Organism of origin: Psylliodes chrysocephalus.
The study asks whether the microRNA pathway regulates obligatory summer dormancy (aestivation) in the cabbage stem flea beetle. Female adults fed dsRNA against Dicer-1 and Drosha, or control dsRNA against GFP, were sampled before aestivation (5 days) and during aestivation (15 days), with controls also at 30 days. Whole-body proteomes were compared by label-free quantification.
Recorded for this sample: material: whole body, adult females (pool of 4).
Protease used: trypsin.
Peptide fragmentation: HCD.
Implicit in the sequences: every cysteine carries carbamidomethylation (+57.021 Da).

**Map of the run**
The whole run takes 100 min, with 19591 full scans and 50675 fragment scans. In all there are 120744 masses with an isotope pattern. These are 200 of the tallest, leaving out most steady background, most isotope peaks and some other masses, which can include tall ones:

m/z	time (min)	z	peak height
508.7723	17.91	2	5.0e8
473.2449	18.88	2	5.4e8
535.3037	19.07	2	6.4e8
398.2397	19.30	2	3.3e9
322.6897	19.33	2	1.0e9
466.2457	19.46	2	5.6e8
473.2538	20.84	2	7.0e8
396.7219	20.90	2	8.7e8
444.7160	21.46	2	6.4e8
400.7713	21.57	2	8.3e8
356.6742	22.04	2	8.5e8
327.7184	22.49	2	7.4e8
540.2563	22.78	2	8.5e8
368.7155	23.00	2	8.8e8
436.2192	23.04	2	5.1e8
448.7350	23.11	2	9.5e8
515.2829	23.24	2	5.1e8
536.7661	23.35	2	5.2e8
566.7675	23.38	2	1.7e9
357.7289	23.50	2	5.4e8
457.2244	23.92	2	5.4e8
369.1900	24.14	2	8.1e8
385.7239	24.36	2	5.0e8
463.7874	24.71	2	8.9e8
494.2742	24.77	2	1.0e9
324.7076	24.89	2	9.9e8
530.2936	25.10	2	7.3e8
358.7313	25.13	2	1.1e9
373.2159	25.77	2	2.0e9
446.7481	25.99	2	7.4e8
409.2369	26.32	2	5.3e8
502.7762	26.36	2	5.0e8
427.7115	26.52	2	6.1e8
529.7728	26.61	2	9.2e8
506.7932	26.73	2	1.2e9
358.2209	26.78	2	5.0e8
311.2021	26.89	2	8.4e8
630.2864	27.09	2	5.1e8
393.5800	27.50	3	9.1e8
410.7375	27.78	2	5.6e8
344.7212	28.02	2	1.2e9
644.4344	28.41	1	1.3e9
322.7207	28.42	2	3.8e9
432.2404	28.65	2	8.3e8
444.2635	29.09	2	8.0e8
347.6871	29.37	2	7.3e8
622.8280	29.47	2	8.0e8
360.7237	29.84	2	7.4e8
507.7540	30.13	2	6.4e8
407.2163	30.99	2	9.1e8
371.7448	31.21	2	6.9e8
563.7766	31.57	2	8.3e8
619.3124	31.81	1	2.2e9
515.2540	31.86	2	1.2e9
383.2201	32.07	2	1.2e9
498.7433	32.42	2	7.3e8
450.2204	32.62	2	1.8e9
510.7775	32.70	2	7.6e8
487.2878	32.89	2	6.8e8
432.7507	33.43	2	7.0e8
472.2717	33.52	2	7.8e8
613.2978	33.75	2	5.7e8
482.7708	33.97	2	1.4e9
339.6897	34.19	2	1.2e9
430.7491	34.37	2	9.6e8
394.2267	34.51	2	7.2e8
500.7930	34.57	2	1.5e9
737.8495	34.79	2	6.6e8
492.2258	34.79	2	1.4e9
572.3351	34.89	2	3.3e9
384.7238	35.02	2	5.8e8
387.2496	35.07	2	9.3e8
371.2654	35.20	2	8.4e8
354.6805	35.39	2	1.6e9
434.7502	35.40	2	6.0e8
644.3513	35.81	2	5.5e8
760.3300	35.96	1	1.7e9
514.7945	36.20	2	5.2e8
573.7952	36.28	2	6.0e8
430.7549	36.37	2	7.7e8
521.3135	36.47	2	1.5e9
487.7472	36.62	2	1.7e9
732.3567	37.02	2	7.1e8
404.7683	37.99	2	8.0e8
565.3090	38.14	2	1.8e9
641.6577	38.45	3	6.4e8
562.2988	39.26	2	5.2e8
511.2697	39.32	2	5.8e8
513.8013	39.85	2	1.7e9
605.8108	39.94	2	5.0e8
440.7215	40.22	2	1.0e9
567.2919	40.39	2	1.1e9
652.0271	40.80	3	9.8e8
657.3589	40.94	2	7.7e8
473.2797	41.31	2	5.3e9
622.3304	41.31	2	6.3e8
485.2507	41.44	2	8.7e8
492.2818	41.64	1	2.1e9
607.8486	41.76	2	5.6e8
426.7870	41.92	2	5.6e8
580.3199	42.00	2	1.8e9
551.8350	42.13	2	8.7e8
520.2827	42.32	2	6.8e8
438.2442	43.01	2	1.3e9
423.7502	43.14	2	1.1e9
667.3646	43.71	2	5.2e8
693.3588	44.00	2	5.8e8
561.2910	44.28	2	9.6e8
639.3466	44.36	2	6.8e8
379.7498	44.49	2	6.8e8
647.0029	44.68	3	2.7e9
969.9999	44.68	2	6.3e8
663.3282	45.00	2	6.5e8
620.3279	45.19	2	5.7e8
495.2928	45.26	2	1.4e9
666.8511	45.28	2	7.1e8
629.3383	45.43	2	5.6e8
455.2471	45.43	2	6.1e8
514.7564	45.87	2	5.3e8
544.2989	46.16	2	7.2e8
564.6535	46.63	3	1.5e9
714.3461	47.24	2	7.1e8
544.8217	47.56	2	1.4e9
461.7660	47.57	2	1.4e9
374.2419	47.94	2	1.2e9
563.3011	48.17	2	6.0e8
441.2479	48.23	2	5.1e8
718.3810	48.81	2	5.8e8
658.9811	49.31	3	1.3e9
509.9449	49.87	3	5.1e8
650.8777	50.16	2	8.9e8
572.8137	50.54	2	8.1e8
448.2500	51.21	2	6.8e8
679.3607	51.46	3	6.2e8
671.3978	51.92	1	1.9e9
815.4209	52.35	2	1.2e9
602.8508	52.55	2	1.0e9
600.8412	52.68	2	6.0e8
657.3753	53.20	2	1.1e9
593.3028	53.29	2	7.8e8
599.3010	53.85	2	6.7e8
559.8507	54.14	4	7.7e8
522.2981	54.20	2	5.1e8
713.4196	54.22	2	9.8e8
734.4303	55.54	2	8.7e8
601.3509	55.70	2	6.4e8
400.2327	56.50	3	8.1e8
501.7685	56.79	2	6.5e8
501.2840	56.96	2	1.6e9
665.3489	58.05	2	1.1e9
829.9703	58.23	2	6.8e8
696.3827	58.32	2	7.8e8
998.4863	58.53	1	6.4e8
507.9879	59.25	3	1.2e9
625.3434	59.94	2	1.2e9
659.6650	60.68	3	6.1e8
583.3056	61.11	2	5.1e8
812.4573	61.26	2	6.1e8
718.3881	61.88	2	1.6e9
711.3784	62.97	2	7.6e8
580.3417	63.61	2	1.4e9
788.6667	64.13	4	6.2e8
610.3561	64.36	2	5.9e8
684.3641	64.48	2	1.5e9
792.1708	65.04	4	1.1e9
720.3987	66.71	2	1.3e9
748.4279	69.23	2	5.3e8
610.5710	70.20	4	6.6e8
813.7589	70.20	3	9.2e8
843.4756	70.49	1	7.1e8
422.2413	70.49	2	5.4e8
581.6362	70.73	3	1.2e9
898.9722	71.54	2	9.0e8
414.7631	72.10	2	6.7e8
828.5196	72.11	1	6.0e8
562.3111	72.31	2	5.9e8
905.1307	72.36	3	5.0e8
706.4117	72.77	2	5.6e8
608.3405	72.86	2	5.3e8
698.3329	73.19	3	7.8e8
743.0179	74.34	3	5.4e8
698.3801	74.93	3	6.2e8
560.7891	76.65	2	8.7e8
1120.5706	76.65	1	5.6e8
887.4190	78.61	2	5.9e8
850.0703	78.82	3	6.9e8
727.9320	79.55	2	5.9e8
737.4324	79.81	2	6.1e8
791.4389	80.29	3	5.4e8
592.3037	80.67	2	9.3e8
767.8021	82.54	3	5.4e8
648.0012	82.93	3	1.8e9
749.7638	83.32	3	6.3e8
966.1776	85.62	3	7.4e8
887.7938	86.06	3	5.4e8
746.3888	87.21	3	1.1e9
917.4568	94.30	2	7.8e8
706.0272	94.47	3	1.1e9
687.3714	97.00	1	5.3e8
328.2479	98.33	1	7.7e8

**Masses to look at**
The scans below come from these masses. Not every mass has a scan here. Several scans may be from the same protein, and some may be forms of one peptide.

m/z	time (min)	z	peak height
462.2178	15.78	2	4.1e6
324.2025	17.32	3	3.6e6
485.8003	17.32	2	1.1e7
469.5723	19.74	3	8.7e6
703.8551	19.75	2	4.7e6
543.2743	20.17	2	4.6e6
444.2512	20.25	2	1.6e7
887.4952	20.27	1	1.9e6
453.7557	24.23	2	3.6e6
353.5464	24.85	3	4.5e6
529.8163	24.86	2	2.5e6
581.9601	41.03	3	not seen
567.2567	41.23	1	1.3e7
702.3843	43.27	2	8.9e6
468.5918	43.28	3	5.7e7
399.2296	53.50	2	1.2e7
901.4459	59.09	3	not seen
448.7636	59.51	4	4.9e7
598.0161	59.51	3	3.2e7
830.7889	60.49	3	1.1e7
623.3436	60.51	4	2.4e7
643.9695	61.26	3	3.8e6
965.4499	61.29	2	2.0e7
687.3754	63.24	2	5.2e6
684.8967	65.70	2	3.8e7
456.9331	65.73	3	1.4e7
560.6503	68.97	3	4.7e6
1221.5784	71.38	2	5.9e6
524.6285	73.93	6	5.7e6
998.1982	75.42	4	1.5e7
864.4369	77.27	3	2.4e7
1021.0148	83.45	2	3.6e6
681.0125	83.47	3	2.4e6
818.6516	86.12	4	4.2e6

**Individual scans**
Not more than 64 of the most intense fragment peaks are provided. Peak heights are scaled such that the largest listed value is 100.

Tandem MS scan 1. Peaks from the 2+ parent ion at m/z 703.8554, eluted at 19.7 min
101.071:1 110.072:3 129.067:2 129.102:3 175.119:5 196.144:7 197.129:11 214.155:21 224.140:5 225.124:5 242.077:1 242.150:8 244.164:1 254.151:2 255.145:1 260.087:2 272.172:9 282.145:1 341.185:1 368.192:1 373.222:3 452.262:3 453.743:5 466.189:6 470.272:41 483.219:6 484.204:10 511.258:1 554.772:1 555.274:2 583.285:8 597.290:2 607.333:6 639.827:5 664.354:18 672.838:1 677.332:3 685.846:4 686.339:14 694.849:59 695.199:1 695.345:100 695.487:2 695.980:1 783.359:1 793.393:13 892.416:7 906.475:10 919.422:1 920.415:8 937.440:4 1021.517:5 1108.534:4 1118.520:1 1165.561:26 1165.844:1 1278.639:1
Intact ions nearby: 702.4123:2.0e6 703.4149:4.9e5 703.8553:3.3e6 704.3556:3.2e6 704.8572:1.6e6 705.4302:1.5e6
Annotated peaks: 175.119 (y1) | 272.172 (y2) | 373.222 (y3) | 470.272 (y4) | 607.333 (y5) | 664.354 (y6) | 793.393 (y7) | 906.475 (y8) | 453.743 (y8^2+) | 1021.517 (y9) | 511.258 (y9^2+) | 1108.534 (y10) | 554.772 (y10^2+) | 1165.561 (y11) | 583.285 (y11^2+) | 1278.639 (y12) | 639.827 (y12^2+) | 242.150 (b2) | 937.440 (b9) | 255.145 (y2-NH3) | 452.262 (y4-H2O) | 224.140 (b2-H2O) | 225.124 (b2-NH3) | 282.145 (b3-NH3) | 368.192 (b4-H2O) | 483.219 (b5-H2O) | 484.204 (b5-NH3) | 597.290 (b6-NH3) | 783.359 (b8-NH3) | 919.422 (b9-H2O) | 920.415 (b9-NH3) | 1118.520 (b11-NH3) | 101.071 (a1) | 214.155 (a2) | 694.849 (precursor-H2O^2+) | 695.345 (precursor-NH3^2+) | 242.077 (internal GSD-H2O) | 260.087 (internal GSD) | 110.072 (H immonium) | 555.274 (y10^2+ M+1)
Best hit: QLGSDLEGHPTPR
Estimated confidence: 99%
Source protein: transketolase (PSYICH_LOCUS14143, A0A9P0DD90)

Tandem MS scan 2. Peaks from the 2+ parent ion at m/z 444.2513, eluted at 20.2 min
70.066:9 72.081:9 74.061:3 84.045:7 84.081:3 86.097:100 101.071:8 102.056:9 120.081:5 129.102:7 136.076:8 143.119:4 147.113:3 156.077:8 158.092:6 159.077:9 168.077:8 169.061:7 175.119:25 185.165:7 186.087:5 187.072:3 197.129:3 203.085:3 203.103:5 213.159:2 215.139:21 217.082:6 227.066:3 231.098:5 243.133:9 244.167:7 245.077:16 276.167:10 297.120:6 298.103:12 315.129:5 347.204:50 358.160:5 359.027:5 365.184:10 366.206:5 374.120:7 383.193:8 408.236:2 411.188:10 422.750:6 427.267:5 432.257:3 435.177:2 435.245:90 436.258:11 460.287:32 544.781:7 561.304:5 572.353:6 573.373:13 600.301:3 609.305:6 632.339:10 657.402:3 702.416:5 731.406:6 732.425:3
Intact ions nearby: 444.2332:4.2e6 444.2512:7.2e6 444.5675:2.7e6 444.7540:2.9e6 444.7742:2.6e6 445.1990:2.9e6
Annotated peaks: 175.119 (y1) | 276.167 (y2) | 347.204 (y3) | 460.287 (y4) | 573.373 (y5) | 702.416 (y6) | 186.087 (b2) | 315.129 (b3) | 168.077 (b2-H2O) | 169.061 (b2-NH3) | 297.120 (b3-H2O) | 298.103 (b3-NH3) | 411.188 (b4-NH3) | 101.071 (a1) | 158.092 (a2) | 435.245 (precursor-H2O^2+) | 159.077 (internal GE-CO) | 187.072 (internal GE) | 74.061 (T immonium) | 84.045 (E-H2O immonium) | 86.097 (L/I immonium) | 102.056 (E immonium)
Best hit: QGELLATR
Estimated confidence: 99%
Source protein: transketolase (PSYICH_LOCUS14143, A0A9P0DD90)
Likely co-fragmented peptide: LEDELVAEKER (3+), giving 243.133 (b2) | 358.160 (b3) | 432.257 (y3) | 632.339 (y5) | 731.406 (y6)

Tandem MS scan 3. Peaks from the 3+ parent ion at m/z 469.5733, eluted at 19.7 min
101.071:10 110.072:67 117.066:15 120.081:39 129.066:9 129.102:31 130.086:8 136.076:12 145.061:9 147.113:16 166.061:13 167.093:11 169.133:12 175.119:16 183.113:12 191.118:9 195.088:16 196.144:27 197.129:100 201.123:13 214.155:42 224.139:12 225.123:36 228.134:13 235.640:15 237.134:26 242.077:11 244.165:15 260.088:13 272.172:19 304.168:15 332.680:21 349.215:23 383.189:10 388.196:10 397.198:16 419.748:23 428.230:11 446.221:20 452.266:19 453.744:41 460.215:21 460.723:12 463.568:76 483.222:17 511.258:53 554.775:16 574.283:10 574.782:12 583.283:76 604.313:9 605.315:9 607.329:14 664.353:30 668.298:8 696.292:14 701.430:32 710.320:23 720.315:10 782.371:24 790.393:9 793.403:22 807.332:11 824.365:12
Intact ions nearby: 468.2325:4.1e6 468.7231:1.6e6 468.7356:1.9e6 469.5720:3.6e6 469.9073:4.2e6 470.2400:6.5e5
The same neutral mass as scan 1, at another charge and at about the same time. Recurring here: scan 1's y2, y5, y6, y7, y8^2+, y9^2+, y10^2+ and y11^2+.
Annotated peaks: 175.119 (y1) | 272.172 (y2) | 235.640 (y4^2+) | 607.329 (y5) | 304.168 (y5^2+) | 664.353 (y6) | 332.680 (y6^2+) | 793.403 (y7) | 397.198 (y7^2+) | 453.744 (y8^2+) | 511.258 (y9^2+) | 554.775 (y10^2+) | 583.283 (y11^2+) | 452.266 (y4-H2O) | 388.196 (y7-H2O^2+) | 574.283 (y11-H2O^2+) | 224.139 (b2-H2O) | 225.123 (b2-NH3) | 483.222 (b5-H2O) | 782.371 (b8-H2O) | 460.215 (b9-H2O^2+) | 101.071 (a1) | 214.155 (a2) | 463.568 (precursor-H2O^3+) | 117.066 (internal GS-CO) | 145.061 (internal GS) | 167.093 (internal GH-CO) | 195.088 (internal GH) | 242.077 (internal GSD-H2O) | 260.088 (internal GSD) | 110.072 (H immonium) | 574.782 (y11-H2O^2+ M+1)
Best hit: QLGSDLEGHPTPR
Estimated confidence: 99%
Source protein: transketolase (PSYICH_LOCUS14143, A0A9P0DD90)

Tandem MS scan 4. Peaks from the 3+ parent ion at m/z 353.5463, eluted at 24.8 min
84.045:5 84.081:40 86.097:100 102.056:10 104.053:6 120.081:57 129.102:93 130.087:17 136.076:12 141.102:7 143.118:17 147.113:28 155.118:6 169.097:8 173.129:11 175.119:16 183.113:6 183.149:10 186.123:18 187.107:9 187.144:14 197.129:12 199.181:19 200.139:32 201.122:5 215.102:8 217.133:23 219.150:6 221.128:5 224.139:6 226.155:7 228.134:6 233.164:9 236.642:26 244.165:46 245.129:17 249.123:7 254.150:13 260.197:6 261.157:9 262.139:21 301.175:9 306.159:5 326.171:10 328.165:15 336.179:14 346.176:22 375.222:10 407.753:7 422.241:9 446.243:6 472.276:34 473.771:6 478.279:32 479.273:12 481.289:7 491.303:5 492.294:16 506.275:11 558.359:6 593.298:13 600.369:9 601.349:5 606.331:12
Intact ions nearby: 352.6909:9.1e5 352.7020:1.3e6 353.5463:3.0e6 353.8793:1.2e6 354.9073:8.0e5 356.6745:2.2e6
Annotated peaks: 147.113 (y1) | 262.139 (y2) | 375.222 (y3) | 472.276 (y4) | 236.642 (y4^2+) | 600.369 (y5) | 407.753 (y7^2+) | 481.289 (y8^2+) | 245.129 (b2) | 346.176 (b3) | 129.102 (y1-H2O) | 130.087 (y1-NH3) | 328.165 (b3-H2O) | 217.133 (a2) | 326.171 (internal PID) | 84.081 (K-NH3 immonium) | 86.097 (L/I immonium) | 120.081 (F immonium)
Best hit: PFTIKPIDK
Estimated confidence: 99%
Source protein: transketolase (PSYICH_LOCUS14143, A0A9P0DD90)

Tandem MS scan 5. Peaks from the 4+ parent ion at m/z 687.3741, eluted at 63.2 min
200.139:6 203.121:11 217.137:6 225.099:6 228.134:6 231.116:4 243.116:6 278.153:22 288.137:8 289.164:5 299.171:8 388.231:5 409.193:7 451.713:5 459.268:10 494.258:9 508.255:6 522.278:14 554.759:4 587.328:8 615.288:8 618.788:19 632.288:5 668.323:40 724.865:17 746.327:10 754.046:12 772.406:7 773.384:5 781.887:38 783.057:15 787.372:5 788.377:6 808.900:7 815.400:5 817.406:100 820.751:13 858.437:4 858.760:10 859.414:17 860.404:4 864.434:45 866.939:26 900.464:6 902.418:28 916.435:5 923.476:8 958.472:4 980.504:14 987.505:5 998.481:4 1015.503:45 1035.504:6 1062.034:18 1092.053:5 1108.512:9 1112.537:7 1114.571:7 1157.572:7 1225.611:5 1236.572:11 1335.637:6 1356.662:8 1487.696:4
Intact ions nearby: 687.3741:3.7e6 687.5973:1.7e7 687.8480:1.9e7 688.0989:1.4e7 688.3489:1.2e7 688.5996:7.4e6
Annotated peaks: 289.164 (y3) | 388.231 (y4) | 459.268 (y5) | 587.328 (y6) | 772.406 (y8) | 900.464 (y9) | 231.116 (b2) | 203.121 (a2)
Best hit: VMDPFTIKPIDKFSIIQNAQAVGGR isolated at M+1
Estimated confidence: 90%
Source protein: transketolase (PSYICH_LOCUS14143, A0A9P0DD90)

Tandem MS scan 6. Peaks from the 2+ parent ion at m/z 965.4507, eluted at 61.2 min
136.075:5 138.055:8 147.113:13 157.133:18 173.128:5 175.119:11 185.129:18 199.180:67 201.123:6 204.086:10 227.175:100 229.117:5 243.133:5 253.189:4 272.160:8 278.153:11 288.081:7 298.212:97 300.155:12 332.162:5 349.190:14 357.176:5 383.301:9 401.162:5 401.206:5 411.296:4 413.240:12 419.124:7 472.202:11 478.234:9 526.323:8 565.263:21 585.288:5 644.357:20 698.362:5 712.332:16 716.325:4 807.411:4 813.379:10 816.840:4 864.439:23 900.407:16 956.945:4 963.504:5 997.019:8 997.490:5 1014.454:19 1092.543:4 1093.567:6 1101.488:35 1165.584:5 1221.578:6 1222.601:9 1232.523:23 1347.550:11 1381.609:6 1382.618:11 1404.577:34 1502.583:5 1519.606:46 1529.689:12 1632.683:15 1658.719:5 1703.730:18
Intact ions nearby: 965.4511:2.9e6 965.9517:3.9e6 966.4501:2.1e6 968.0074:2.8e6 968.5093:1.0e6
Annotated peaks: 147.113 (y1) | 278.153 (y2) | 349.190 (y3) | 478.234 (y4) | 565.263 (y5) | 712.332 (y6) | 813.379 (y7) | 900.407 (y8) | 1014.454 (y9) | 1101.488 (y10) | 1232.523 (y11) | 1347.550 (y12) | 1404.577 (y13) | 1519.606 (y14) | 1632.683 (y15) | 816.840 (y15^2+) | 1703.730 (y16) | 227.175 (b2) | 298.212 (b3) | 411.296 (b4) | 526.323 (b5) | 332.162 (y3-NH3) | 1502.583 (y14-NH3) | 199.180 (a2) | 383.301 (a4) | 956.945 (precursor-NH3^2+) | 157.133 (internal LA-CO) | 185.129 (internal LA) | 201.123 (internal LD-CO) | 229.117 (internal LD) | 288.081 (internal DGD) | 300.155 (internal ALD) | 357.176 (internal ALDG) | 413.240 (internal LALD) | 419.124 (internal DGDM)
Best hit: ILALDGDMSNSTFSEAMK
Estimated confidence: 99%
Source protein: transketolase (PSYICH_LOCUS14143, A0A9P0DD90)

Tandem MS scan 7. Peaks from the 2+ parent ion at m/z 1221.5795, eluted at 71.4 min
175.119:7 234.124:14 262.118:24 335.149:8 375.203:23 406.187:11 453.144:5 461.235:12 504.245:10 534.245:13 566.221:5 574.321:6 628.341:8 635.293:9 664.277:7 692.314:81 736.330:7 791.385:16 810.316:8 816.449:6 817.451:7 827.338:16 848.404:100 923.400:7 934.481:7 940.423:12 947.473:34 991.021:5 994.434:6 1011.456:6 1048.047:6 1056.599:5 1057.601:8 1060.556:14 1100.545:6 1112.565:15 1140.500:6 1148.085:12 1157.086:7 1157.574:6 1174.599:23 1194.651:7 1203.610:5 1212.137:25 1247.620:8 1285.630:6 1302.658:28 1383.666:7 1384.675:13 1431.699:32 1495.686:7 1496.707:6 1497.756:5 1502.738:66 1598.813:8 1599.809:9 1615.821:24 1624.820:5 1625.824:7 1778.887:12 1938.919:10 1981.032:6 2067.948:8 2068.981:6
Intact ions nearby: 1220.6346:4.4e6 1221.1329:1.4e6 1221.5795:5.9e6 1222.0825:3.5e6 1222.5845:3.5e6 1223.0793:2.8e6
Annotated peaks: 175.119 (y1) | 335.149 (y2) | 406.187 (y3) | 534.245 (y5) | 635.293 (y6) | 692.314 (y7) | 791.385 (y8) | 848.404 (y9) | 947.473 (y10) | 1060.556 (y11) | 1174.599 (y12) | 1302.658 (y13) | 1431.699 (y14) | 1502.738 (y15) | 1615.821 (y16) | 1778.887 (y17) | 1938.919 (y18) | 2067.948 (y19) | 262.118 (b2) | 375.203 (b3) | 504.245 (b4) | 664.277 (b5) | 827.338 (b6) | 940.423 (b7) | 1011.456 (b8) | 1140.500 (b9) | 1495.686 (b12) | 1157.574 (y12-NH3) | 1285.630 (y13-NH3) | 810.316 (b6-NH3) | 923.400 (b7-NH3) | 994.434 (b8-NH3) | 234.124 (a2) | 453.144 (internal ECY)
Best hit: NFIECYIAEQNLVGVGTGAACR
Estimated confidence: 99%
Source protein: transketolase (PSYICH_LOCUS14143, A0A9P0DD90)
Likely co-fragmented peptide: KLETELQTLHSDLDELLNEAK (2+), giving 461.235 (y4) | 574.321 (y5) | 816.449 (y7) | 1056.599 (b9) | 1383.666 (y12)

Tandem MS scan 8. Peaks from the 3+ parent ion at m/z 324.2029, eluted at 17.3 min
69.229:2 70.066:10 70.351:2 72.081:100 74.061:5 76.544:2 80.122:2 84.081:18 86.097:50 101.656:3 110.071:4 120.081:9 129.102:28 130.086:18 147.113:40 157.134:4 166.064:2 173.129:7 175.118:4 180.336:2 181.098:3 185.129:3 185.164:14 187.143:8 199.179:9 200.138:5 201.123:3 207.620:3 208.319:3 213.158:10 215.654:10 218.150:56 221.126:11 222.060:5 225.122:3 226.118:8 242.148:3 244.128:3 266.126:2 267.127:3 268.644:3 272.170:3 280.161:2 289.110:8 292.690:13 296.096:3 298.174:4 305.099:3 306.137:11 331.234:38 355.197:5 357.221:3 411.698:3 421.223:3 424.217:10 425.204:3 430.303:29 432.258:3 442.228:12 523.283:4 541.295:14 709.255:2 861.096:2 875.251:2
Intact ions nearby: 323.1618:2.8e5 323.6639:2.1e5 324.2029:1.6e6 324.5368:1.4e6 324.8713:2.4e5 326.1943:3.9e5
Annotated peaks: 147.113 (y1) | 74.061 (y1^2+) | 218.150 (y2) | 331.234 (y3) | 430.303 (y4) | 215.654 (y4^2+) | 244.128 (b2) | 442.228 (b4) | 541.295 (b5) | 129.102 (y1-H2O) | 130.086 (y1-NH3) | 200.138 (y2-H2O) | 201.123 (y2-NH3) | 226.118 (b2-H2O) | 424.217 (b4-H2O) | 425.204 (b4-NH3) | 523.283 (b5-H2O) | 157.134 (internal IA-CO) | 185.129 (internal IA) | 185.164 (internal VI-CO) | 213.158 (internal VI) | 298.174 (internal PTV) | 70.066 (P immonium) | 72.081 (V immonium) | 84.081 (K-NH3 immonium) | 86.097 (L/I immonium)
Best hit: DKPTVVIAK
Estimated confidence: 99%
Source protein: transketolase (PSYICH_LOCUS14143, A0A9P0DD90)

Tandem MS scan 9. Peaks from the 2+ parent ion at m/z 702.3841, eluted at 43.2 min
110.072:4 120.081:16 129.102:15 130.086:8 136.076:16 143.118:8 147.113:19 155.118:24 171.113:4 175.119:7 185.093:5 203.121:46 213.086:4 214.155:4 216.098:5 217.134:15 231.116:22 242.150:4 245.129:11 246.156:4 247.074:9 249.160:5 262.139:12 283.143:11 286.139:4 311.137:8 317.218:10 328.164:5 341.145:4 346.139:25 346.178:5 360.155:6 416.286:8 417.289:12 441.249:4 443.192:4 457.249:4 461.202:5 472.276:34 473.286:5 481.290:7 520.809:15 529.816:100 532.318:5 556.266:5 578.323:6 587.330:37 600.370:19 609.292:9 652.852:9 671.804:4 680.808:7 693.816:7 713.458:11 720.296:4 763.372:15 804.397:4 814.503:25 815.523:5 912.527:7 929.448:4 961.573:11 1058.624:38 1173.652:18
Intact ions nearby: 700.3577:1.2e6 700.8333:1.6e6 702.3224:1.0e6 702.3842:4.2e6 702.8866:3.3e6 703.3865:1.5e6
Relative to scan 4, the neutral mass is about 345.14 Da heavier. Recurring here: that scan's y1, y2, y4, y5 and y8^2+.
Annotated peaks: 147.113 (y1) | 262.139 (y2) | 472.276 (y4) | 600.370 (y5) | 713.458 (y6) | 814.503 (y7) | 961.573 (y8) | 481.290 (y8^2+) | 1058.624 (y9) | 529.816 (y9^2+) | 1173.652 (y10) | 587.330 (y10^2+) | 652.852 (y11^2+) | 231.116 (b2) | 443.192 (b4) | 804.397 (b7) | 129.102 (y1-H2O) | 130.086 (y1-NH3) | 520.809 (y9-H2O^2+) | 578.323 (y10-H2O^2+) | 203.121 (a2) | 185.093 (internal DP-CO) | 213.086 (internal DP) | 217.134 (internal PF-CO) | 245.129 (internal PF) | 247.074 (internal MD) | 328.164 (internal PFT-H2O) | 346.178 (internal PFT) | 360.155 (internal DPF) | 461.202 (internal DPFT) | 120.081 (F immonium)
Best hit: VMDPFTIKPIDK
Estimated confidence: 99%
Source protein: transketolase (PSYICH_LOCUS14143, A0A9P0DD90)

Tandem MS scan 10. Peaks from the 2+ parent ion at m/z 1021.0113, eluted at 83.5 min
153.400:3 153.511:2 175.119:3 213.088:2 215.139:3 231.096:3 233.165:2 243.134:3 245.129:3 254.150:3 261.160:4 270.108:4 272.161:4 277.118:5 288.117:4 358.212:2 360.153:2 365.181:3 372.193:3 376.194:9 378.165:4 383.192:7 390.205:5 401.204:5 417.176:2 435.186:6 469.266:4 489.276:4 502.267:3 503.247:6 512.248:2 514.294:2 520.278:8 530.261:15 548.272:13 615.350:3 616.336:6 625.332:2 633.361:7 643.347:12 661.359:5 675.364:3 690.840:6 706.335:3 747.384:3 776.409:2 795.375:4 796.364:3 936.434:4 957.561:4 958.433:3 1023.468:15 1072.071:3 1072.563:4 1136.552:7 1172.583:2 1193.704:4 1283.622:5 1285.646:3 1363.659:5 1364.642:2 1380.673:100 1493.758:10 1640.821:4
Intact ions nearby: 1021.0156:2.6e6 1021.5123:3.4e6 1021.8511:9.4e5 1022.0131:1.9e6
Annotated peaks: 175.119 (y1) | 376.194 (y3) | 489.276 (y4) | 675.364 (y5) | 776.409 (y6) | 936.434 (y7) | 1023.468 (y8) | 1136.552 (y9) | 1283.622 (y10) | 1380.673 (y11) | 690.840 (y11^2+) | 1493.758 (y12) | 747.384 (y12^2+) | 1640.821 (y13) | 272.161 (b3) | 401.204 (b4) | 548.272 (b5) | 661.359 (b6) | 1363.659 (y11-NH3) | 254.150 (b3-H2O) | 383.192 (b4-H2O) | 530.261 (b5-H2O) | 643.347 (b6-H2O) | 520.278 (a5) | 633.361 (a6) | 213.088 (internal TE-H2O) | 231.096 (internal TE) | 233.165 (internal FL-CO) | 245.129 (internal PF) | 261.160 (internal FL) | 270.108 (internal GTE-H2O) | 277.118 (internal EF) | 288.117 (internal GTE) | 358.212 (internal FLP) | 360.153 (internal TEF-H2O) | 372.193 (internal EFL-H2O) | 378.165 (internal TEF) | 390.205 (internal EFL) | 435.186 (internal GTEF)
Best hit: LGTEFLPFLSCTWISNR
Estimated confidence: 99%
Source protein: Actin-related protein 2/3 complex subunit (PSYICH_LOCUS9464, A0A9P0D2I2)

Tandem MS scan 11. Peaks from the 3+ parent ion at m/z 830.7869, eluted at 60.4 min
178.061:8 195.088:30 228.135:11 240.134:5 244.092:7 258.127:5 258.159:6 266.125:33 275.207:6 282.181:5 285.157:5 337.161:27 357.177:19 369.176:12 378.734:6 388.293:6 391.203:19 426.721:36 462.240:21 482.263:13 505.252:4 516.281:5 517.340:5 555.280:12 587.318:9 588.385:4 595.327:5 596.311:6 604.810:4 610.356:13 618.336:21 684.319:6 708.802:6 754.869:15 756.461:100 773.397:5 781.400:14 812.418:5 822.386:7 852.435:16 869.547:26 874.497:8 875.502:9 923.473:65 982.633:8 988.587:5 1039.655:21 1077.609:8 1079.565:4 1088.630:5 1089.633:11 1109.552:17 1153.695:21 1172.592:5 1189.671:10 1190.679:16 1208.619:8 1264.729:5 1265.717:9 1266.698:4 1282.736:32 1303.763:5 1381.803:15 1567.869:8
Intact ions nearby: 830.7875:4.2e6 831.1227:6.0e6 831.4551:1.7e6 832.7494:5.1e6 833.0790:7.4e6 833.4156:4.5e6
Annotated peaks: 275.207 (y2) | 388.293 (y3) | 517.340 (y4) | 756.461 (y7) | 378.734 (y7^2+) | 869.547 (y8) | 982.633 (y9) | 1039.655 (y10) | 1153.695 (y11) | 1282.736 (y12) | 1381.803 (y13) | 1077.609 (y20^2+) | 195.088 (b2) | 266.125 (b3) | 337.161 (b4) | 505.252 (b6) | 618.336 (b7) | 781.400 (b8) | 391.203 (b8^2+) | 852.435 (b9) | 426.721 (b9^2+) | 923.473 (b10) | 462.240 (b10^2+) | 1109.552 (b11) | 555.280 (b11^2+) | 1208.619 (b12) | 604.810 (b12^2+) | 754.869 (b15^2+) | 1264.729 (y12-H2O) | 1265.717 (y12-NH3) | 240.134 (internal AAP) | 244.092 (internal EN) | 282.181 (internal PAL) | 285.157 (internal NGL) | 369.176 (internal PAAE) | 482.263 (internal PAAEL) | 516.281 (internal PALYA) | 587.318 (internal PALYAA) | 610.356 (internal PAAELK)
Best hit: GHAAPALYAAWVENGLIPAAELKK
Estimated confidence: 99%
Source protein: transketolase (PSYICH_LOCUS14143, A0A9P0DD90)
Likely co-fragmented peptide: INELTTINVNLSSIK (2+), giving 228.135 (b2) | 357.177 (b3) | 874.497 (y8) | 1088.630 (y10) | 1189.671 (y11)

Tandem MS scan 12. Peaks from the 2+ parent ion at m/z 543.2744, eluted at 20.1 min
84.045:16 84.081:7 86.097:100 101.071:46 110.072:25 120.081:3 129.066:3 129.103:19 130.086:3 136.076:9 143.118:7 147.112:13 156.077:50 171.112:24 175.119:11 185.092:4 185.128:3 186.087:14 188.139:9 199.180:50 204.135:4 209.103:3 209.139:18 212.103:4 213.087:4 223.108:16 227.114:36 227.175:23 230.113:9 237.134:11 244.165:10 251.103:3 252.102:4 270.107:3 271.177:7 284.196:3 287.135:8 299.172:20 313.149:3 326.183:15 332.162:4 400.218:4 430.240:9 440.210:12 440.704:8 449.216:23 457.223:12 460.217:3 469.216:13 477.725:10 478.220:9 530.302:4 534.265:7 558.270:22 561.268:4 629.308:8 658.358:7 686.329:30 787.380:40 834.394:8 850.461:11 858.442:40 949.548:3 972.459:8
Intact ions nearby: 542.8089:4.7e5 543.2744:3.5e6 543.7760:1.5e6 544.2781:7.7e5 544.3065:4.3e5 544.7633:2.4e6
Annotated peaks: 156.077 (y1) | 227.114 (y2) | 326.183 (y3) | 457.223 (y4) | 558.270 (y5) | 629.308 (y6) | 686.329 (y7) | 787.380 (y8) | 972.459 (y10) | 171.112 (b2) | 299.172 (b3) | 400.218 (b4) | 209.103 (y2-H2O) | 449.216 (y9-H2O^2+) | 477.725 (y10-H2O^2+) | 478.220 (y10-NH3^2+) | 440.210 (b5-NH3) | 143.118 (a2) | 271.177 (a3) | 534.265 (precursor-H2O^2+) | 129.066 (internal GA) | 186.087 (internal GQ) | 212.103 (internal QT-H2O) | 230.113 (internal QT) | 287.135 (internal GQT) | 332.162 (internal TMV) | 84.045 (Q-NH3 immonium) | 86.097 (L/I immonium) | 101.071 (Q immonium) | 110.072 (H immonium)
Best hit: LGQTGATMVAH
Estimated confidence: 99%
Source protein: transketolase (PSYICH_LOCUS14143, A0A9P0DD90)

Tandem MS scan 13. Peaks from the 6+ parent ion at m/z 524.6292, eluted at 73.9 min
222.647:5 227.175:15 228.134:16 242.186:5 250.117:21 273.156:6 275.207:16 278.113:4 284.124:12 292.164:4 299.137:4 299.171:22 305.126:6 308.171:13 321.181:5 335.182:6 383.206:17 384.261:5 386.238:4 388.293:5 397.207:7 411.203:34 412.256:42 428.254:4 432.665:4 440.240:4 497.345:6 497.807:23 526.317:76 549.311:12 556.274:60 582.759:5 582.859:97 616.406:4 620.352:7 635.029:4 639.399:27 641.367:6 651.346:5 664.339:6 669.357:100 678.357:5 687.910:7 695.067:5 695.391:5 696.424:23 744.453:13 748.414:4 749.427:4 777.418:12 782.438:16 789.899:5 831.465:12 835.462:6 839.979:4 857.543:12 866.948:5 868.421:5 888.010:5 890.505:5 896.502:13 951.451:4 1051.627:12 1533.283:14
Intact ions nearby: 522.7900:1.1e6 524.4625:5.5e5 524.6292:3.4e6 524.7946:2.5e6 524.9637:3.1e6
Annotated peaks: 275.207 (y2) | 388.293 (y3) | 616.406 (y5) | 744.453 (y6) | 857.543 (y7) | 497.807 (y8^2+) | 1051.627 (y9) | 526.317 (y9^2+) | 582.859 (y10^2+) | 639.399 (y11^2+) | 696.424 (y12^2+) | 839.979 (y15^2+) | 695.067 (y18^3+) | 749.427 (y19^3+) | 273.156 (b3) | 556.274 (b6) | 669.357 (b7) | 335.182 (b7^2+) | 782.438 (b8) | 687.910 (y12-NH3^2+) | 831.465 (y15-NH3^2+) | 888.010 (y16-NH3^2+) | 651.346 (b7-H2O) | 383.206 (b8-NH3^2+) | 866.948 (b16-H2O^2+) | 641.367 (a7) | 227.175 (internal LL) | 228.134 (internal LN) | 242.186 (internal KI) | 250.117 (internal NY-CO) | 278.113 (internal NY) | 284.124 (internal PAD) | 292.164 (internal YK) | 308.171 (internal IGH) | 397.207 (internal PADL) | 428.254 (internal KIDA)
Best hit: SGKPADLLNYYKIDATNIIGHIQEVLKK isolated at M+1
Estimated confidence: 98%
Source protein: transketolase (PSYICH_LOCUS14143, A0A9P0DD90)

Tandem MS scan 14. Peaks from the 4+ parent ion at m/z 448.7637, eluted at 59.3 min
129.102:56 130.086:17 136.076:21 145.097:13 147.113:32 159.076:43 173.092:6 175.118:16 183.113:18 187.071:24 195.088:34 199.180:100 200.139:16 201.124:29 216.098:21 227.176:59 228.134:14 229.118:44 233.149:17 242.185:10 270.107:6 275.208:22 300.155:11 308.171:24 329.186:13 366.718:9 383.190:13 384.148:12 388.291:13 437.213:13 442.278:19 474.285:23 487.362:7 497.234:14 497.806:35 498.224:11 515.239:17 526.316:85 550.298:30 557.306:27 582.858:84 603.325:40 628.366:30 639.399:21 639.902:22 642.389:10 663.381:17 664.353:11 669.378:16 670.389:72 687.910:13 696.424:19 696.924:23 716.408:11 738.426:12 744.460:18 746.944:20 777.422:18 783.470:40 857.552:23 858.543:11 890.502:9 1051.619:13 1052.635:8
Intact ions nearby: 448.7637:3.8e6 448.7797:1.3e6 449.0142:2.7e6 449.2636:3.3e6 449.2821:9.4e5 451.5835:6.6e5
Annotated peaks: 147.113 (y1) | 275.208 (y2) | 388.291 (y3) | 487.362 (y4) | 744.460 (y6) | 857.552 (y7) | 497.806 (y8^2+) | 1051.619 (y9) | 526.316 (y9^2+) | 582.858 (y10^2+) | 639.399 (y11^2+) | 696.424 (y12^2+) | 746.944 (y13^2+) | 229.118 (b2) | 300.155 (b3) | 129.102 (y1-H2O) | 130.086 (y1-NH3) | 687.910 (y12-NH3^2+) | 738.426 (y13-NH3^2+) | 383.190 (b4-H2O) | 497.234 (b5-H2O) | 498.224 (b5-NH3) | 201.124 (a2) | 308.171 (internal IGH) | 639.902 (y11^2+ M+1) | 696.924 (y12^2+ M+1)
Best hit: IDATNIIGHIQEVLKK
Estimated confidence: 99%
Source protein: transketolase (PSYICH_LOCUS14143, A0A9P0DD90)

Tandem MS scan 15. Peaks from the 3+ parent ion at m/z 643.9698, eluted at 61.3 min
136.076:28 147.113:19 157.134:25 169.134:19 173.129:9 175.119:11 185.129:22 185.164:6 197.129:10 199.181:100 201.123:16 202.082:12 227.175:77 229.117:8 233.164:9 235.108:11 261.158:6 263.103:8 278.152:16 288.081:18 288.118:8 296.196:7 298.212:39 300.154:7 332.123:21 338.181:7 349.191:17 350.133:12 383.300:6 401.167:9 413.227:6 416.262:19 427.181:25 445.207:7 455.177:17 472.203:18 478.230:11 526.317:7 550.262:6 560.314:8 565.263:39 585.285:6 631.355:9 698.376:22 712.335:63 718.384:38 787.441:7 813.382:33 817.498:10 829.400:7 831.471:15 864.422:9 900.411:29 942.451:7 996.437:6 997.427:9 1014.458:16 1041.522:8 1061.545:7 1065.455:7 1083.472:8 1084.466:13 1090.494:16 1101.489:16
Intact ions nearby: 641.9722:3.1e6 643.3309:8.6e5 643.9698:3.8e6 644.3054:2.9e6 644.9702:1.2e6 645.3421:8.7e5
The same neutral mass as scan 6, at another charge and at about the same time. Shared peaks include scan 6's y3, y4, y5, y6, y7, y8, y9 and y10.
Annotated peaks: 147.113 (y1) | 278.152 (y2) | 349.191 (y3) | 478.230 (y4) | 565.263 (y5) | 712.335 (y6) | 813.382 (y7) | 900.411 (y8) | 1014.458 (y9) | 1101.489 (y10) | 227.175 (b2) | 298.212 (b3) | 526.317 (b5) | 698.376 (b7) | 996.437 (y9-H2O) | 997.427 (y9-NH3) | 1083.472 (y10-H2O) | 1084.466 (y10-NH3) | 199.181 (a2) | 157.134 (internal LA-CO) | 185.129 (internal LA) | 201.123 (internal LD-CO) | 202.082 (internal SN) | 229.117 (internal LD) | 235.108 (internal FS) | 288.081 (internal DGD) | 288.118 (internal SEA) | 300.154 (internal ALD) | 401.167 (internal LDGD)
Best hit: ILALDGDMSNSTFSEAMK
Estimated confidence: 99%
Source protein: transketolase (PSYICH_LOCUS14143, A0A9P0DD90)

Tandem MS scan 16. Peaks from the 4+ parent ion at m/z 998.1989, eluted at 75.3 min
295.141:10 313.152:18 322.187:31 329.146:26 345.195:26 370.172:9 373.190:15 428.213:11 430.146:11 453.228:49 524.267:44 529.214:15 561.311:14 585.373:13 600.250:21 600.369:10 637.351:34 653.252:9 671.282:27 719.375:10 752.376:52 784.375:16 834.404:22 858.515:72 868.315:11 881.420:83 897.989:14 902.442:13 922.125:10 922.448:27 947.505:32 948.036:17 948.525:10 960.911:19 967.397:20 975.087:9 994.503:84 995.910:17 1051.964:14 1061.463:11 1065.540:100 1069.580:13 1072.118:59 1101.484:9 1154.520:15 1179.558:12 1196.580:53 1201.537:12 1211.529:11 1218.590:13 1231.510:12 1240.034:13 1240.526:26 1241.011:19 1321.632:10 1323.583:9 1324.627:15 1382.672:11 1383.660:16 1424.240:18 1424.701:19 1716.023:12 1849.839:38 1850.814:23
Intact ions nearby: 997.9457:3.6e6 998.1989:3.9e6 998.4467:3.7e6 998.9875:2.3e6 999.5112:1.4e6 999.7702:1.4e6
Annotated peaks: 322.187 (y2) | 453.228 (y3) | 524.267 (y4) | 637.351 (y5) | 752.376 (y6) | 881.420 (y7) | 994.503 (y8) | 1065.540 (y9) | 1196.580 (y10) | 1324.627 (y11) | 373.190 (b4) | 902.442 (b9) | 1323.583 (b12) | 960.911 (b18^2+) | 1240.034 (b24^2+) | 1179.558 (y10-NH3) | 995.910 (b19-NH3^2+) | 1051.964 (b20-H2O^2+) | 1231.510 (b24-NH3^2+) | 345.195 (a4) | 295.141 (internal PSQ-H2O) | 313.152 (internal PSQ) | 370.172 (internal GPSQ) | 1240.526 (b24^2+ M+1)
Best hit: MGAISQSNINFCGSHCGVSIGEDGPSQMALEDLAMFR isolated at M+3
Estimated confidence: 90%
Source protein: transketolase (PSYICH_LOCUS14143, A0A9P0DD90)

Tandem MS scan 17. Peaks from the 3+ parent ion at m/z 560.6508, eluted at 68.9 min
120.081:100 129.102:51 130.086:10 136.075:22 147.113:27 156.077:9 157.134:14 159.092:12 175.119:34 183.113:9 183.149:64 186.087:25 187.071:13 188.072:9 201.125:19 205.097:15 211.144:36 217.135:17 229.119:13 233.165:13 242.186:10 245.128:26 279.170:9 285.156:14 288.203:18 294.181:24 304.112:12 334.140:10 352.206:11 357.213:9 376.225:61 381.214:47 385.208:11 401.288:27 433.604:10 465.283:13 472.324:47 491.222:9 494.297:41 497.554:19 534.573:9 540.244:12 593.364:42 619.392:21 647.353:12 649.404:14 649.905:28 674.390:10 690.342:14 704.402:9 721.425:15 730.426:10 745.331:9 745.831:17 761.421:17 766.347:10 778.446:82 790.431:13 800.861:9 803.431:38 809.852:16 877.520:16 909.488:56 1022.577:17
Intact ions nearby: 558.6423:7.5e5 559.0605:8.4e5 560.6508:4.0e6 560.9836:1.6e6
Annotated peaks: 147.113 (y1) | 294.181 (y2) | 381.214 (y3) | 494.297 (y4) | 593.364 (y5) | 721.425 (y6) | 778.446 (y7) | 877.520 (y8) | 242.186 (b2) | 357.213 (b3) | 674.390 (b6) | 803.431 (b7) | 129.102 (y1-H2O) | 130.086 (y1-NH3) | 704.402 (y6-NH3) | 761.421 (y7-NH3) | 285.156 (internal VGQ) | 334.140 (internal FGE) | 120.081 (F immonium)
Best hit: LKDIFGEVGQVLSFK
Estimated confidence: 99%
Source protein: RRM domain-containing protein (PSYICH_LOCUS10393, A0A9P0D320)

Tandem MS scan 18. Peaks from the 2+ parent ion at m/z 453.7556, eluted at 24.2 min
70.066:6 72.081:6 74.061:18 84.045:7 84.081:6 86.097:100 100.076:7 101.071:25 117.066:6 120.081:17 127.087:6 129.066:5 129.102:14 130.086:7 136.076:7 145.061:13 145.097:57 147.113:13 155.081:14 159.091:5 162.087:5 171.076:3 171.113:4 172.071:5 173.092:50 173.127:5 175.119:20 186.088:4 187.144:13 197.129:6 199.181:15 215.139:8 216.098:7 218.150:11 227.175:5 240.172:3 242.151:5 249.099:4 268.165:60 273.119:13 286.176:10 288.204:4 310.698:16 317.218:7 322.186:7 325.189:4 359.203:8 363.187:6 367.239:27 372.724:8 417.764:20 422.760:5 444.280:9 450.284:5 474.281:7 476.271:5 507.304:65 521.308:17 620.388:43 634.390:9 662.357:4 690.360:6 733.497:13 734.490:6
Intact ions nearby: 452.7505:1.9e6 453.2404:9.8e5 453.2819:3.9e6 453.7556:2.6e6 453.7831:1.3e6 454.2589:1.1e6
Annotated peaks: 147.113 (y1) | 218.150 (y2) | 317.218 (y3) | 521.308 (y5) | 634.390 (y6) | 145.061 (b2) | 273.119 (b3) | 129.102 (y1-H2O) | 130.086 (y1-NH3) | 117.066 (a2) | 72.081 (V immonium) | 84.045 (Q-NH3 immonium) | 84.081 (K-NH3 immonium) | 86.097 (L/I immonium) | 101.071 (Q immonium) | 120.081 (F immonium)
Best hit: SGQLGFVAK
Estimated confidence: 99%
Source protein: Actin-related protein 2/3 complex subunit (PSYICH_LOCUS9464, A0A9P0D2I2)
Likely co-fragmented peptide: ATLLGKFR (2+), giving 173.092 (b2) | 175.119 (y1) | 286.176 (b3) | 322.186 (y2) | 450.284 (y3) | 507.304 (y4) | 620.388 (y5)

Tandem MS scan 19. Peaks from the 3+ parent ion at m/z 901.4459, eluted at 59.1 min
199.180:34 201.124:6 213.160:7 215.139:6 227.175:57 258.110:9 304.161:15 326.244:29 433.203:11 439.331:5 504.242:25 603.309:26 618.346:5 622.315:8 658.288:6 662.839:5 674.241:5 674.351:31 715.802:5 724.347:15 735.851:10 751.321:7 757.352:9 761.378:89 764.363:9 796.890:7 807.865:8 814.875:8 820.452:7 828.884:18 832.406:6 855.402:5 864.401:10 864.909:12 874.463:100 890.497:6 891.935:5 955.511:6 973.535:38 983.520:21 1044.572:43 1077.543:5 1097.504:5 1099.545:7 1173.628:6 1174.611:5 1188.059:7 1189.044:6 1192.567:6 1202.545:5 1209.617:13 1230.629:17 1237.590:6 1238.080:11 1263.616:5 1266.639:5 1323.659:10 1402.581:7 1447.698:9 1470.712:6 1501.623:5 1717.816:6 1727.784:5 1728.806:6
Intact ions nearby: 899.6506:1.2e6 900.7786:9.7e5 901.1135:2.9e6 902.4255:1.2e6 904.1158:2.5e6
Annotated peaks: 304.161 (y2) | 433.203 (y3) | 504.242 (y4) | 603.309 (y5) | 674.351 (y6) | 761.378 (y7) | 874.463 (y8) | 973.535 (y9) | 1044.572 (y10) | 1173.628 (y11) | 1230.629 (y12) | 1717.816 (y17) | 1188.059 (y22^2+) | 1237.590 (y23^2+) | 227.175 (b2) | 326.244 (b3) | 439.331 (b4) | 820.452 (b7) | 983.520 (b8) | 1209.617 (b10) | 1266.639 (b11) | 1323.659 (b12) | 1470.712 (b13) | 735.851 (b13^2+) | 764.363 (b14^2+) | 828.884 (b15^2+) | 1727.784 (b16) | 864.401 (b16^2+) | 1263.616 (b24^2+) | 955.511 (y9-H2O) | 855.402 (b16-H2O^2+) | 199.180 (a2) | 201.124 (internal LS) | 213.160 (internal LV) | 258.110 (internal GEA) | 864.909 (b16^2+ M+1)
Best hit: ILVIEDHYPEGGM(ox)GEAVLSAVAEER isolated at M+2
Estimated confidence: 99%
Source protein: transketolase (PSYICH_LOCUS14143, A0A9P0DD90)

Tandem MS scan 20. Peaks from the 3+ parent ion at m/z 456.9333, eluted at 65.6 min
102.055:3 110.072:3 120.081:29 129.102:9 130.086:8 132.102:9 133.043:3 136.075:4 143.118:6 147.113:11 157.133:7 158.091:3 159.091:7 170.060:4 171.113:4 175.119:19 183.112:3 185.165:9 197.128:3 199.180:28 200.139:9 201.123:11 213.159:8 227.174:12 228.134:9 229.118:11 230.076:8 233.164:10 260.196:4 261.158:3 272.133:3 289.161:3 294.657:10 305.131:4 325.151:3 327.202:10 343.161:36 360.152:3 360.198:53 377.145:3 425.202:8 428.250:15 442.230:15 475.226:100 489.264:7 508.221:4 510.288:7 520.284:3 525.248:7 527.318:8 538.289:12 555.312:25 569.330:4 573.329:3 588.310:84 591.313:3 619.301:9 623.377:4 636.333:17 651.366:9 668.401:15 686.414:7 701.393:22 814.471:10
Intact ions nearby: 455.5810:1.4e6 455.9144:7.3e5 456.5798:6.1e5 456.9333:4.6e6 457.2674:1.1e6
Annotated peaks: 175.119 (y1) | 289.161 (y2) | 360.198 (y3) | 475.226 (y4) | 588.310 (y5) | 294.657 (y5^2+) | 701.393 (y6) | 814.471 (y7) | 229.118 (b2) | 343.161 (b3) | 555.312 (b5) | 668.401 (b6) | 158.091 (y1-NH3) | 272.133 (y2-NH3) | 325.151 (b3-H2O) | 538.289 (b5-NH3) | 651.366 (b6-NH3) | 201.123 (a2) | 527.318 (a5) | 185.165 (internal LV-CO) | 199.180 (internal LI-CO) | 200.139 (internal NL-CO) | 213.159 (internal LV) | 227.174 (internal LI) | 228.134 (internal NL) | 230.076 (internal DN) | 327.202 (internal NLV) | 442.230 (internal DNLV)
Best hit: LDNLVLIIDANR
Estimated confidence: 90%
Competing matches: LDNVLLIIDANR (5%)
Two adjacent residues could be the other way round.
Source protein: transketolase (PSYICH_LOCUS14143, A0A9P0DD90)

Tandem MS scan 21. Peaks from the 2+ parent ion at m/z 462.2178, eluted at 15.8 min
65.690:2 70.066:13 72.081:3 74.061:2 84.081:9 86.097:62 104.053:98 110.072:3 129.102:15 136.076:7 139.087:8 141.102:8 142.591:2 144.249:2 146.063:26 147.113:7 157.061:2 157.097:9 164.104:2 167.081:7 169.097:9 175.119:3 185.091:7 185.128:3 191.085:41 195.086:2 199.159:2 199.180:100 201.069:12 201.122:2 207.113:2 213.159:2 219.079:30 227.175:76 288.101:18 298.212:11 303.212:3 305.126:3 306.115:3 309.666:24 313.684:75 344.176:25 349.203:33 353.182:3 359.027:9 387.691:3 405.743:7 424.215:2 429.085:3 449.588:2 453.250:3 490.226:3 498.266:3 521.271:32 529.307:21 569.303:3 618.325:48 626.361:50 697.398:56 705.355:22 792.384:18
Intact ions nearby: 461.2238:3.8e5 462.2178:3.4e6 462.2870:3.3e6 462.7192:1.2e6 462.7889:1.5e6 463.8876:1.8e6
Annotated peaks: 147.113 (y1) | 424.215 (y3) | 521.271 (y4) | 618.325 (y5) | 309.666 (y5^2+) | 705.355 (y6) | 353.182 (y6^2+) | 792.384 (y7) | 219.079 (b2) | 306.115 (b3) | 129.102 (y1-H2O) | 344.176 (y6-H2O^2+) | 387.691 (y7-H2O^2+) | 201.069 (b2-H2O) | 288.101 (b3-H2O) | 191.085 (a2) | 70.066 (P immonium) | 84.081 (K-NH3 immonium) | 104.053 (M immonium) | 136.076 (Y immonium)
Best hit: MSSPPNYK
Estimated confidence: 99%
Source protein: transketolase (PSYICH_LOCUS14143, A0A9P0DD90)

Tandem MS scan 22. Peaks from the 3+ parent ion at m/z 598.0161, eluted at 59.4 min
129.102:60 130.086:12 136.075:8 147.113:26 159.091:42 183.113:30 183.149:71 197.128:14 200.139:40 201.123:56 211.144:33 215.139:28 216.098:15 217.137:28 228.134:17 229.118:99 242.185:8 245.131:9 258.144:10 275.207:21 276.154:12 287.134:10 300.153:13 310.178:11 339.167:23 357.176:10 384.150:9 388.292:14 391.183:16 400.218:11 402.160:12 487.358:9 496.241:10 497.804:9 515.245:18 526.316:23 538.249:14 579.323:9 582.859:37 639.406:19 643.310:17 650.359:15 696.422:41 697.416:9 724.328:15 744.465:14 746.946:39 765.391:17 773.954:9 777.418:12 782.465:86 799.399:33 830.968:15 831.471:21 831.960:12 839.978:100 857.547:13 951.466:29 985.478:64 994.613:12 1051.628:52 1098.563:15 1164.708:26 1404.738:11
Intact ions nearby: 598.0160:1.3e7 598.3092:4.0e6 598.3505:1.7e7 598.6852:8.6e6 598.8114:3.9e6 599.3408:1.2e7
The same neutral mass as scan 14, in a different charge state and at about the same time. Recurring here: that scan's y7, y8^2+, y9, y9^2+, y10^2+, y11^2+, y12^2+ and y13^2+.
Annotated peaks: 147.113 (y1) | 275.207 (y2) | 388.292 (y3) | 487.358 (y4) | 744.465 (y6) | 857.547 (y7) | 994.613 (y8) | 497.804 (y8^2+) | 1051.628 (y9) | 526.316 (y9^2+) | 1164.708 (y10) | 582.859 (y10^2+) | 639.406 (y11^2+) | 696.422 (y12^2+) | 746.946 (y13^2+) | 782.465 (y14^2+) | 839.978 (y15^2+) | 229.118 (b2) | 300.153 (b3) | 515.245 (b5) | 1404.738 (b13) | 129.102 (y1-H2O) | 130.086 (y1-NH3) | 773.954 (y14-NH3^2+) | 830.968 (y15-H2O^2+) | 831.471 (y15-NH3^2+) | 201.123 (a2) | 200.139 (internal NI-CO) | 216.098 (internal TN) | 228.134 (internal NI) | 242.185 (internal LK) | 287.134 (internal ATN) | 339.167 (internal QEV-H2O) | 357.176 (internal QEV) | 400.218 (internal ATNI) | 402.160 (internal DATN)
Best hit: IDATNIIGHIQEVLKK
Estimated confidence: 99%
Source protein: transketolase (PSYICH_LOCUS14143, A0A9P0DD90)

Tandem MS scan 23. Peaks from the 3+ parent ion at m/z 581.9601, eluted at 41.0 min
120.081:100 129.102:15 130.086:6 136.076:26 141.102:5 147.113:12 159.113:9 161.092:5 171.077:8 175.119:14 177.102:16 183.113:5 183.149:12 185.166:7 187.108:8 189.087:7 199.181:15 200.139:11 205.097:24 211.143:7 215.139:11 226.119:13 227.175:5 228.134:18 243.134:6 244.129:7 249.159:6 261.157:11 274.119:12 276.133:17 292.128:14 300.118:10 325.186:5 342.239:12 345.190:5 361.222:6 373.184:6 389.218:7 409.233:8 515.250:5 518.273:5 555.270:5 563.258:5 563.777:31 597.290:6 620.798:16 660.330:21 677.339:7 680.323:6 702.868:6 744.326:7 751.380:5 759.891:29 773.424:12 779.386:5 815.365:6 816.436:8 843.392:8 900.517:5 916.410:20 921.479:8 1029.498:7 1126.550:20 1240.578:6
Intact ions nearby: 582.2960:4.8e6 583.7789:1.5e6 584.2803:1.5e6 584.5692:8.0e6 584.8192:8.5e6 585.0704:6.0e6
Annotated peaks: 147.113 (y1) | 261.157 (y2) | 518.273 (y4) | 815.365 (y6) | 916.410 (y7) | 1029.498 (y8) | 515.250 (y8^2+) | 1126.550 (y9) | 563.777 (y9^2+) | 1240.578 (y10) | 620.798 (y10^2+) | 677.339 (y11^2+) | 205.097 (b2) | 292.128 (b3) | 129.102 (y1-H2O) | 130.086 (y1-NH3) | 244.129 (y2-NH3) | 555.270 (y9-NH3^2+) | 274.119 (b3-H2O) | 373.184 (b4-H2O) | 177.102 (a2) | 159.113 (internal SV-CO) | 183.149 (internal PI-CO) | 187.108 (internal SV) | 200.139 (internal IN-CO) | 211.143 (internal PI) | 215.139 (internal IT) | 228.134 (internal IN) | 325.186 (internal INP) | 680.323 (internal PITCHA) | 120.081 (F immonium)
Best hit: FGSVINPITCHAWNK
Estimated confidence: 99%
Source protein: Actin-related protein 2/3 complex subunit (PSYICH_LOCUS9464, A0A9P0D2I2)

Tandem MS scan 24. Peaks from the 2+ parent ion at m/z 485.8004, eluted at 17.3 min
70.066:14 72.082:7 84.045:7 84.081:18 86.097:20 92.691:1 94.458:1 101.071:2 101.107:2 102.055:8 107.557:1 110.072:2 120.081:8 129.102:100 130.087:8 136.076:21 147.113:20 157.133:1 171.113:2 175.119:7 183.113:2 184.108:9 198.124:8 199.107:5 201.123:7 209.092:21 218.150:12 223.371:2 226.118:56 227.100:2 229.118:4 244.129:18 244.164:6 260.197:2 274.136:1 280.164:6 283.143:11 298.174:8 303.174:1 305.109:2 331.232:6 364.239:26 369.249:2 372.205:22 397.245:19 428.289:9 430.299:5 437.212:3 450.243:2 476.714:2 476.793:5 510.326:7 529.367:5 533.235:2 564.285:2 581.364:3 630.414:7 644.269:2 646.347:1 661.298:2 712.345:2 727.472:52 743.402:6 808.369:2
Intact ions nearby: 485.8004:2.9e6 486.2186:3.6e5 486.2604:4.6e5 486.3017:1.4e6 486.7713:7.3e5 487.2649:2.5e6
Same neutral mass as scan 8, in a different charge state and at about the same time. Shared peaks include scan 8's b2, y1, y2, y3 and y4.
Annotated peaks: 147.113 (y1) | 218.150 (y2) | 331.232 (y3) | 430.299 (y4) | 529.367 (y5) | 630.414 (y6) | 727.472 (y7) | 364.239 (y7^2+) | 428.289 (y8^2+) | 244.129 (b2) | 129.102 (y1-H2O) | 130.087 (y1-NH3) | 201.123 (y2-NH3) | 226.118 (b2-H2O) | 227.100 (b2-NH3) | 476.793 (precursor-H2O^2+) | 171.113 (internal PT-CO) | 199.107 (internal PT) | 280.164 (internal PTV-H2O) | 298.174 (internal PTV) | 397.245 (internal PTVV) | 510.326 (internal PTVVI) | 581.364 (internal PTVVIA) | 70.066 (P immonium) | 72.082 (V immonium) | 84.081 (K-NH3 immonium) | 86.097 (L/I immonium) | 101.107 (K immonium)
Best hit: DKPTVVIAK
Estimated confidence: 99%
Source protein: transketolase (PSYICH_LOCUS14143, A0A9P0DD90)

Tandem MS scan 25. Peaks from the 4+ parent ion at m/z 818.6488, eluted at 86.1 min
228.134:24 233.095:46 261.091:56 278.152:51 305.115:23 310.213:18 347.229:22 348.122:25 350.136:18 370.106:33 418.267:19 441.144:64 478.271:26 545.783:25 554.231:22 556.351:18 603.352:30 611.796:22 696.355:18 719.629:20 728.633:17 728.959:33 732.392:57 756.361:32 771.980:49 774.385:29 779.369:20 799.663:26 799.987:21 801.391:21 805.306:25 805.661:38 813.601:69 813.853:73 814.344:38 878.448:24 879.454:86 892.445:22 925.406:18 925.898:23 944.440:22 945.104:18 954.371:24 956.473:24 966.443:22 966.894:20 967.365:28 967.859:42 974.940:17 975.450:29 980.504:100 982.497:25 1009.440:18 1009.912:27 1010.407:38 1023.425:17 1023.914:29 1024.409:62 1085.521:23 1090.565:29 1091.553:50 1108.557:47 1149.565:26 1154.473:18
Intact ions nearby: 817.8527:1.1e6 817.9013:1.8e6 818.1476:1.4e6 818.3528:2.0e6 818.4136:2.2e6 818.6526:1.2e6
Annotated peaks: 347.229 (y3) | 418.267 (y4) | 603.352 (y6) | 732.392 (y7) | 879.454 (y8) | 980.504 (y9) | 1108.557 (y10) | 261.091 (b2) | 348.122 (b3) | 925.406 (b17^2+) | 974.940 (b18^2+) | 1090.565 (y10-H2O) | 545.783 (y10-H2O^2+) | 954.371 (b8-H2O) | 233.095 (a2) | 350.136 (internal SFD) | 975.450 (b18^2+ M+1)
Best hit: MESFDFNTVVVDGHDVGVLVQTFENAATVK isolated at M+3
Estimated confidence: 45%
Competing matches: MESFDFN(deam)TVVVDGHDVGVLVQTFENAATVK isolated at M+2 (40%)
Deamidation and a 13C precursor both add about 1 Da.
Source protein: transketolase (PSYICH_LOCUS14143, A0A9P0DD90)

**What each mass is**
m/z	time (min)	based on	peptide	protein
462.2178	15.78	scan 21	MSSPPNYK	transketolase (A0A9P0DD90)
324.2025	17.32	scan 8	DKPTVVIAK	transketolase (A0A9P0DD90)
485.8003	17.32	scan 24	DKPTVVIAK	transketolase (A0A9P0DD90)
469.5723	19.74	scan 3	QLGSDLEGHPTPR	transketolase (A0A9P0DD90)
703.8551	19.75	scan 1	QLGSDLEGHPTPR	transketolase (A0A9P0DD90)
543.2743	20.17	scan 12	LGQTGATMVAH	transketolase (A0A9P0DD90)
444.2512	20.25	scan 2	QGELLATR	transketolase (A0A9P0DD90)
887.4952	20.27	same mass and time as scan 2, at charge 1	QGELLATR	transketolase (A0A9P0DD90)
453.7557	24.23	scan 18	SGQLGFVAK	Actin-related protein 2/3 complex subunit (A0A9P0D2I2)
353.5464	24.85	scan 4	PFTIKPIDK	transketolase (A0A9P0DD90)
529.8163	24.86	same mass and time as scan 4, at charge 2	PFTIKPIDK	transketolase (A0A9P0DD90)
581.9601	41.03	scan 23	FGSVINPITCHAWNK	Actin-related protein 2/3 complex subunit (A0A9P0D2I2)
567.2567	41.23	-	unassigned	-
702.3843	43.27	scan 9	VMDPFTIKPIDK	transketolase (A0A9P0DD90)
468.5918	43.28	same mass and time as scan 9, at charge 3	VMDPFTIKPIDK	transketolase (A0A9P0DD90)
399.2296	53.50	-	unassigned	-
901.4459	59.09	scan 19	ILVIEDHYPEGGM(ox)GEAVLSAVAEER isolated at M+2	transketolase (A0A9P0DD90)
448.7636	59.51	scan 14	IDATNIIGHIQEVLKK	transketolase (A0A9P0DD90)
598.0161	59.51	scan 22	IDATNIIGHIQEVLKK	transketolase (A0A9P0DD90)
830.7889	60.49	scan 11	GHAAPALYAAWVENGLIPAAELKK	transketolase (A0A9P0DD90)
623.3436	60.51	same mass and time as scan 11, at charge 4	GHAAPALYAAWVENGLIPAAELKK	transketolase (A0A9P0DD90)
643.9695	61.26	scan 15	ILALDGDMSNSTFSEAMK	transketolase (A0A9P0DD90)
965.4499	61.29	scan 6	ILALDGDMSNSTFSEAMK	transketolase (A0A9P0DD90)
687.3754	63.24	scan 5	VMDPFTIKPIDKFSIIQNAQAVGGR isolated at M+1	transketolase (A0A9P0DD90)
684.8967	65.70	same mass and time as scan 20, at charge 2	LDNLVLIIDANR	transketolase (A0A9P0DD90)
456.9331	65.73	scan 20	LDNLVLIIDANR	transketolase (A0A9P0DD90)
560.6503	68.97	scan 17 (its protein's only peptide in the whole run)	LKDIFGEVGQVLSFK	RRM domain-containing protein (A0A9P0D320) (rests on one peptide)
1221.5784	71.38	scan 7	NFIECYIAEQNLVGVGTGAACR	transketolase (A0A9P0DD90)
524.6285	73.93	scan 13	SGKPADLLNYYKIDATNIIGHIQEVLKK isolated at M+1	transketolase (A0A9P0DD90)
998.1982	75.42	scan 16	MGAISQSNINFCGSHCGVSIGEDGPSQMALEDLAMFR isolated at M+3	transketolase (A0A9P0DD90)
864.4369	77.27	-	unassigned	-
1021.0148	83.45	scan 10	LGTEFLPFLSCTWISNR	Actin-related protein 2/3 complex subunit (A0A9P0D2I2)
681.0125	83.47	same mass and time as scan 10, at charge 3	LGTEFLPFLSCTWISNR	Actin-related protein 2/3 complex subunit (A0A9P0D2I2)
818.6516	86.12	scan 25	MESFDFNTVVVDGHDVGVLVQTFENAATVK isolated at M+3 (uncertain)	transketolase (A0A9P0DD90)

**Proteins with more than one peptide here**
- Scans 1, 2, 3, 4, 5, 6, 7, 8, 9, 11, 12, 13, 14, 15, 16, 19, 20, 21, 22, 24 and 25: 17 peptides of transketolase (PSYICH_LOCUS14143, A0A9P0DD90). These scans cover residues 72-95, 98-110, 171-193, 202-240, 303-318, 335-352, 357-378, 401-437, 530-579 and 594-621 of its 621 residues.
- Scans 10, 18 and 23: 3 peptides of Actin-related protein 2/3 complex subunit (PSYICH_LOCUS9464, A0A9P0D2I2). These scans cover residues 7-21, 247-263 and 282-290 of its 375 residues.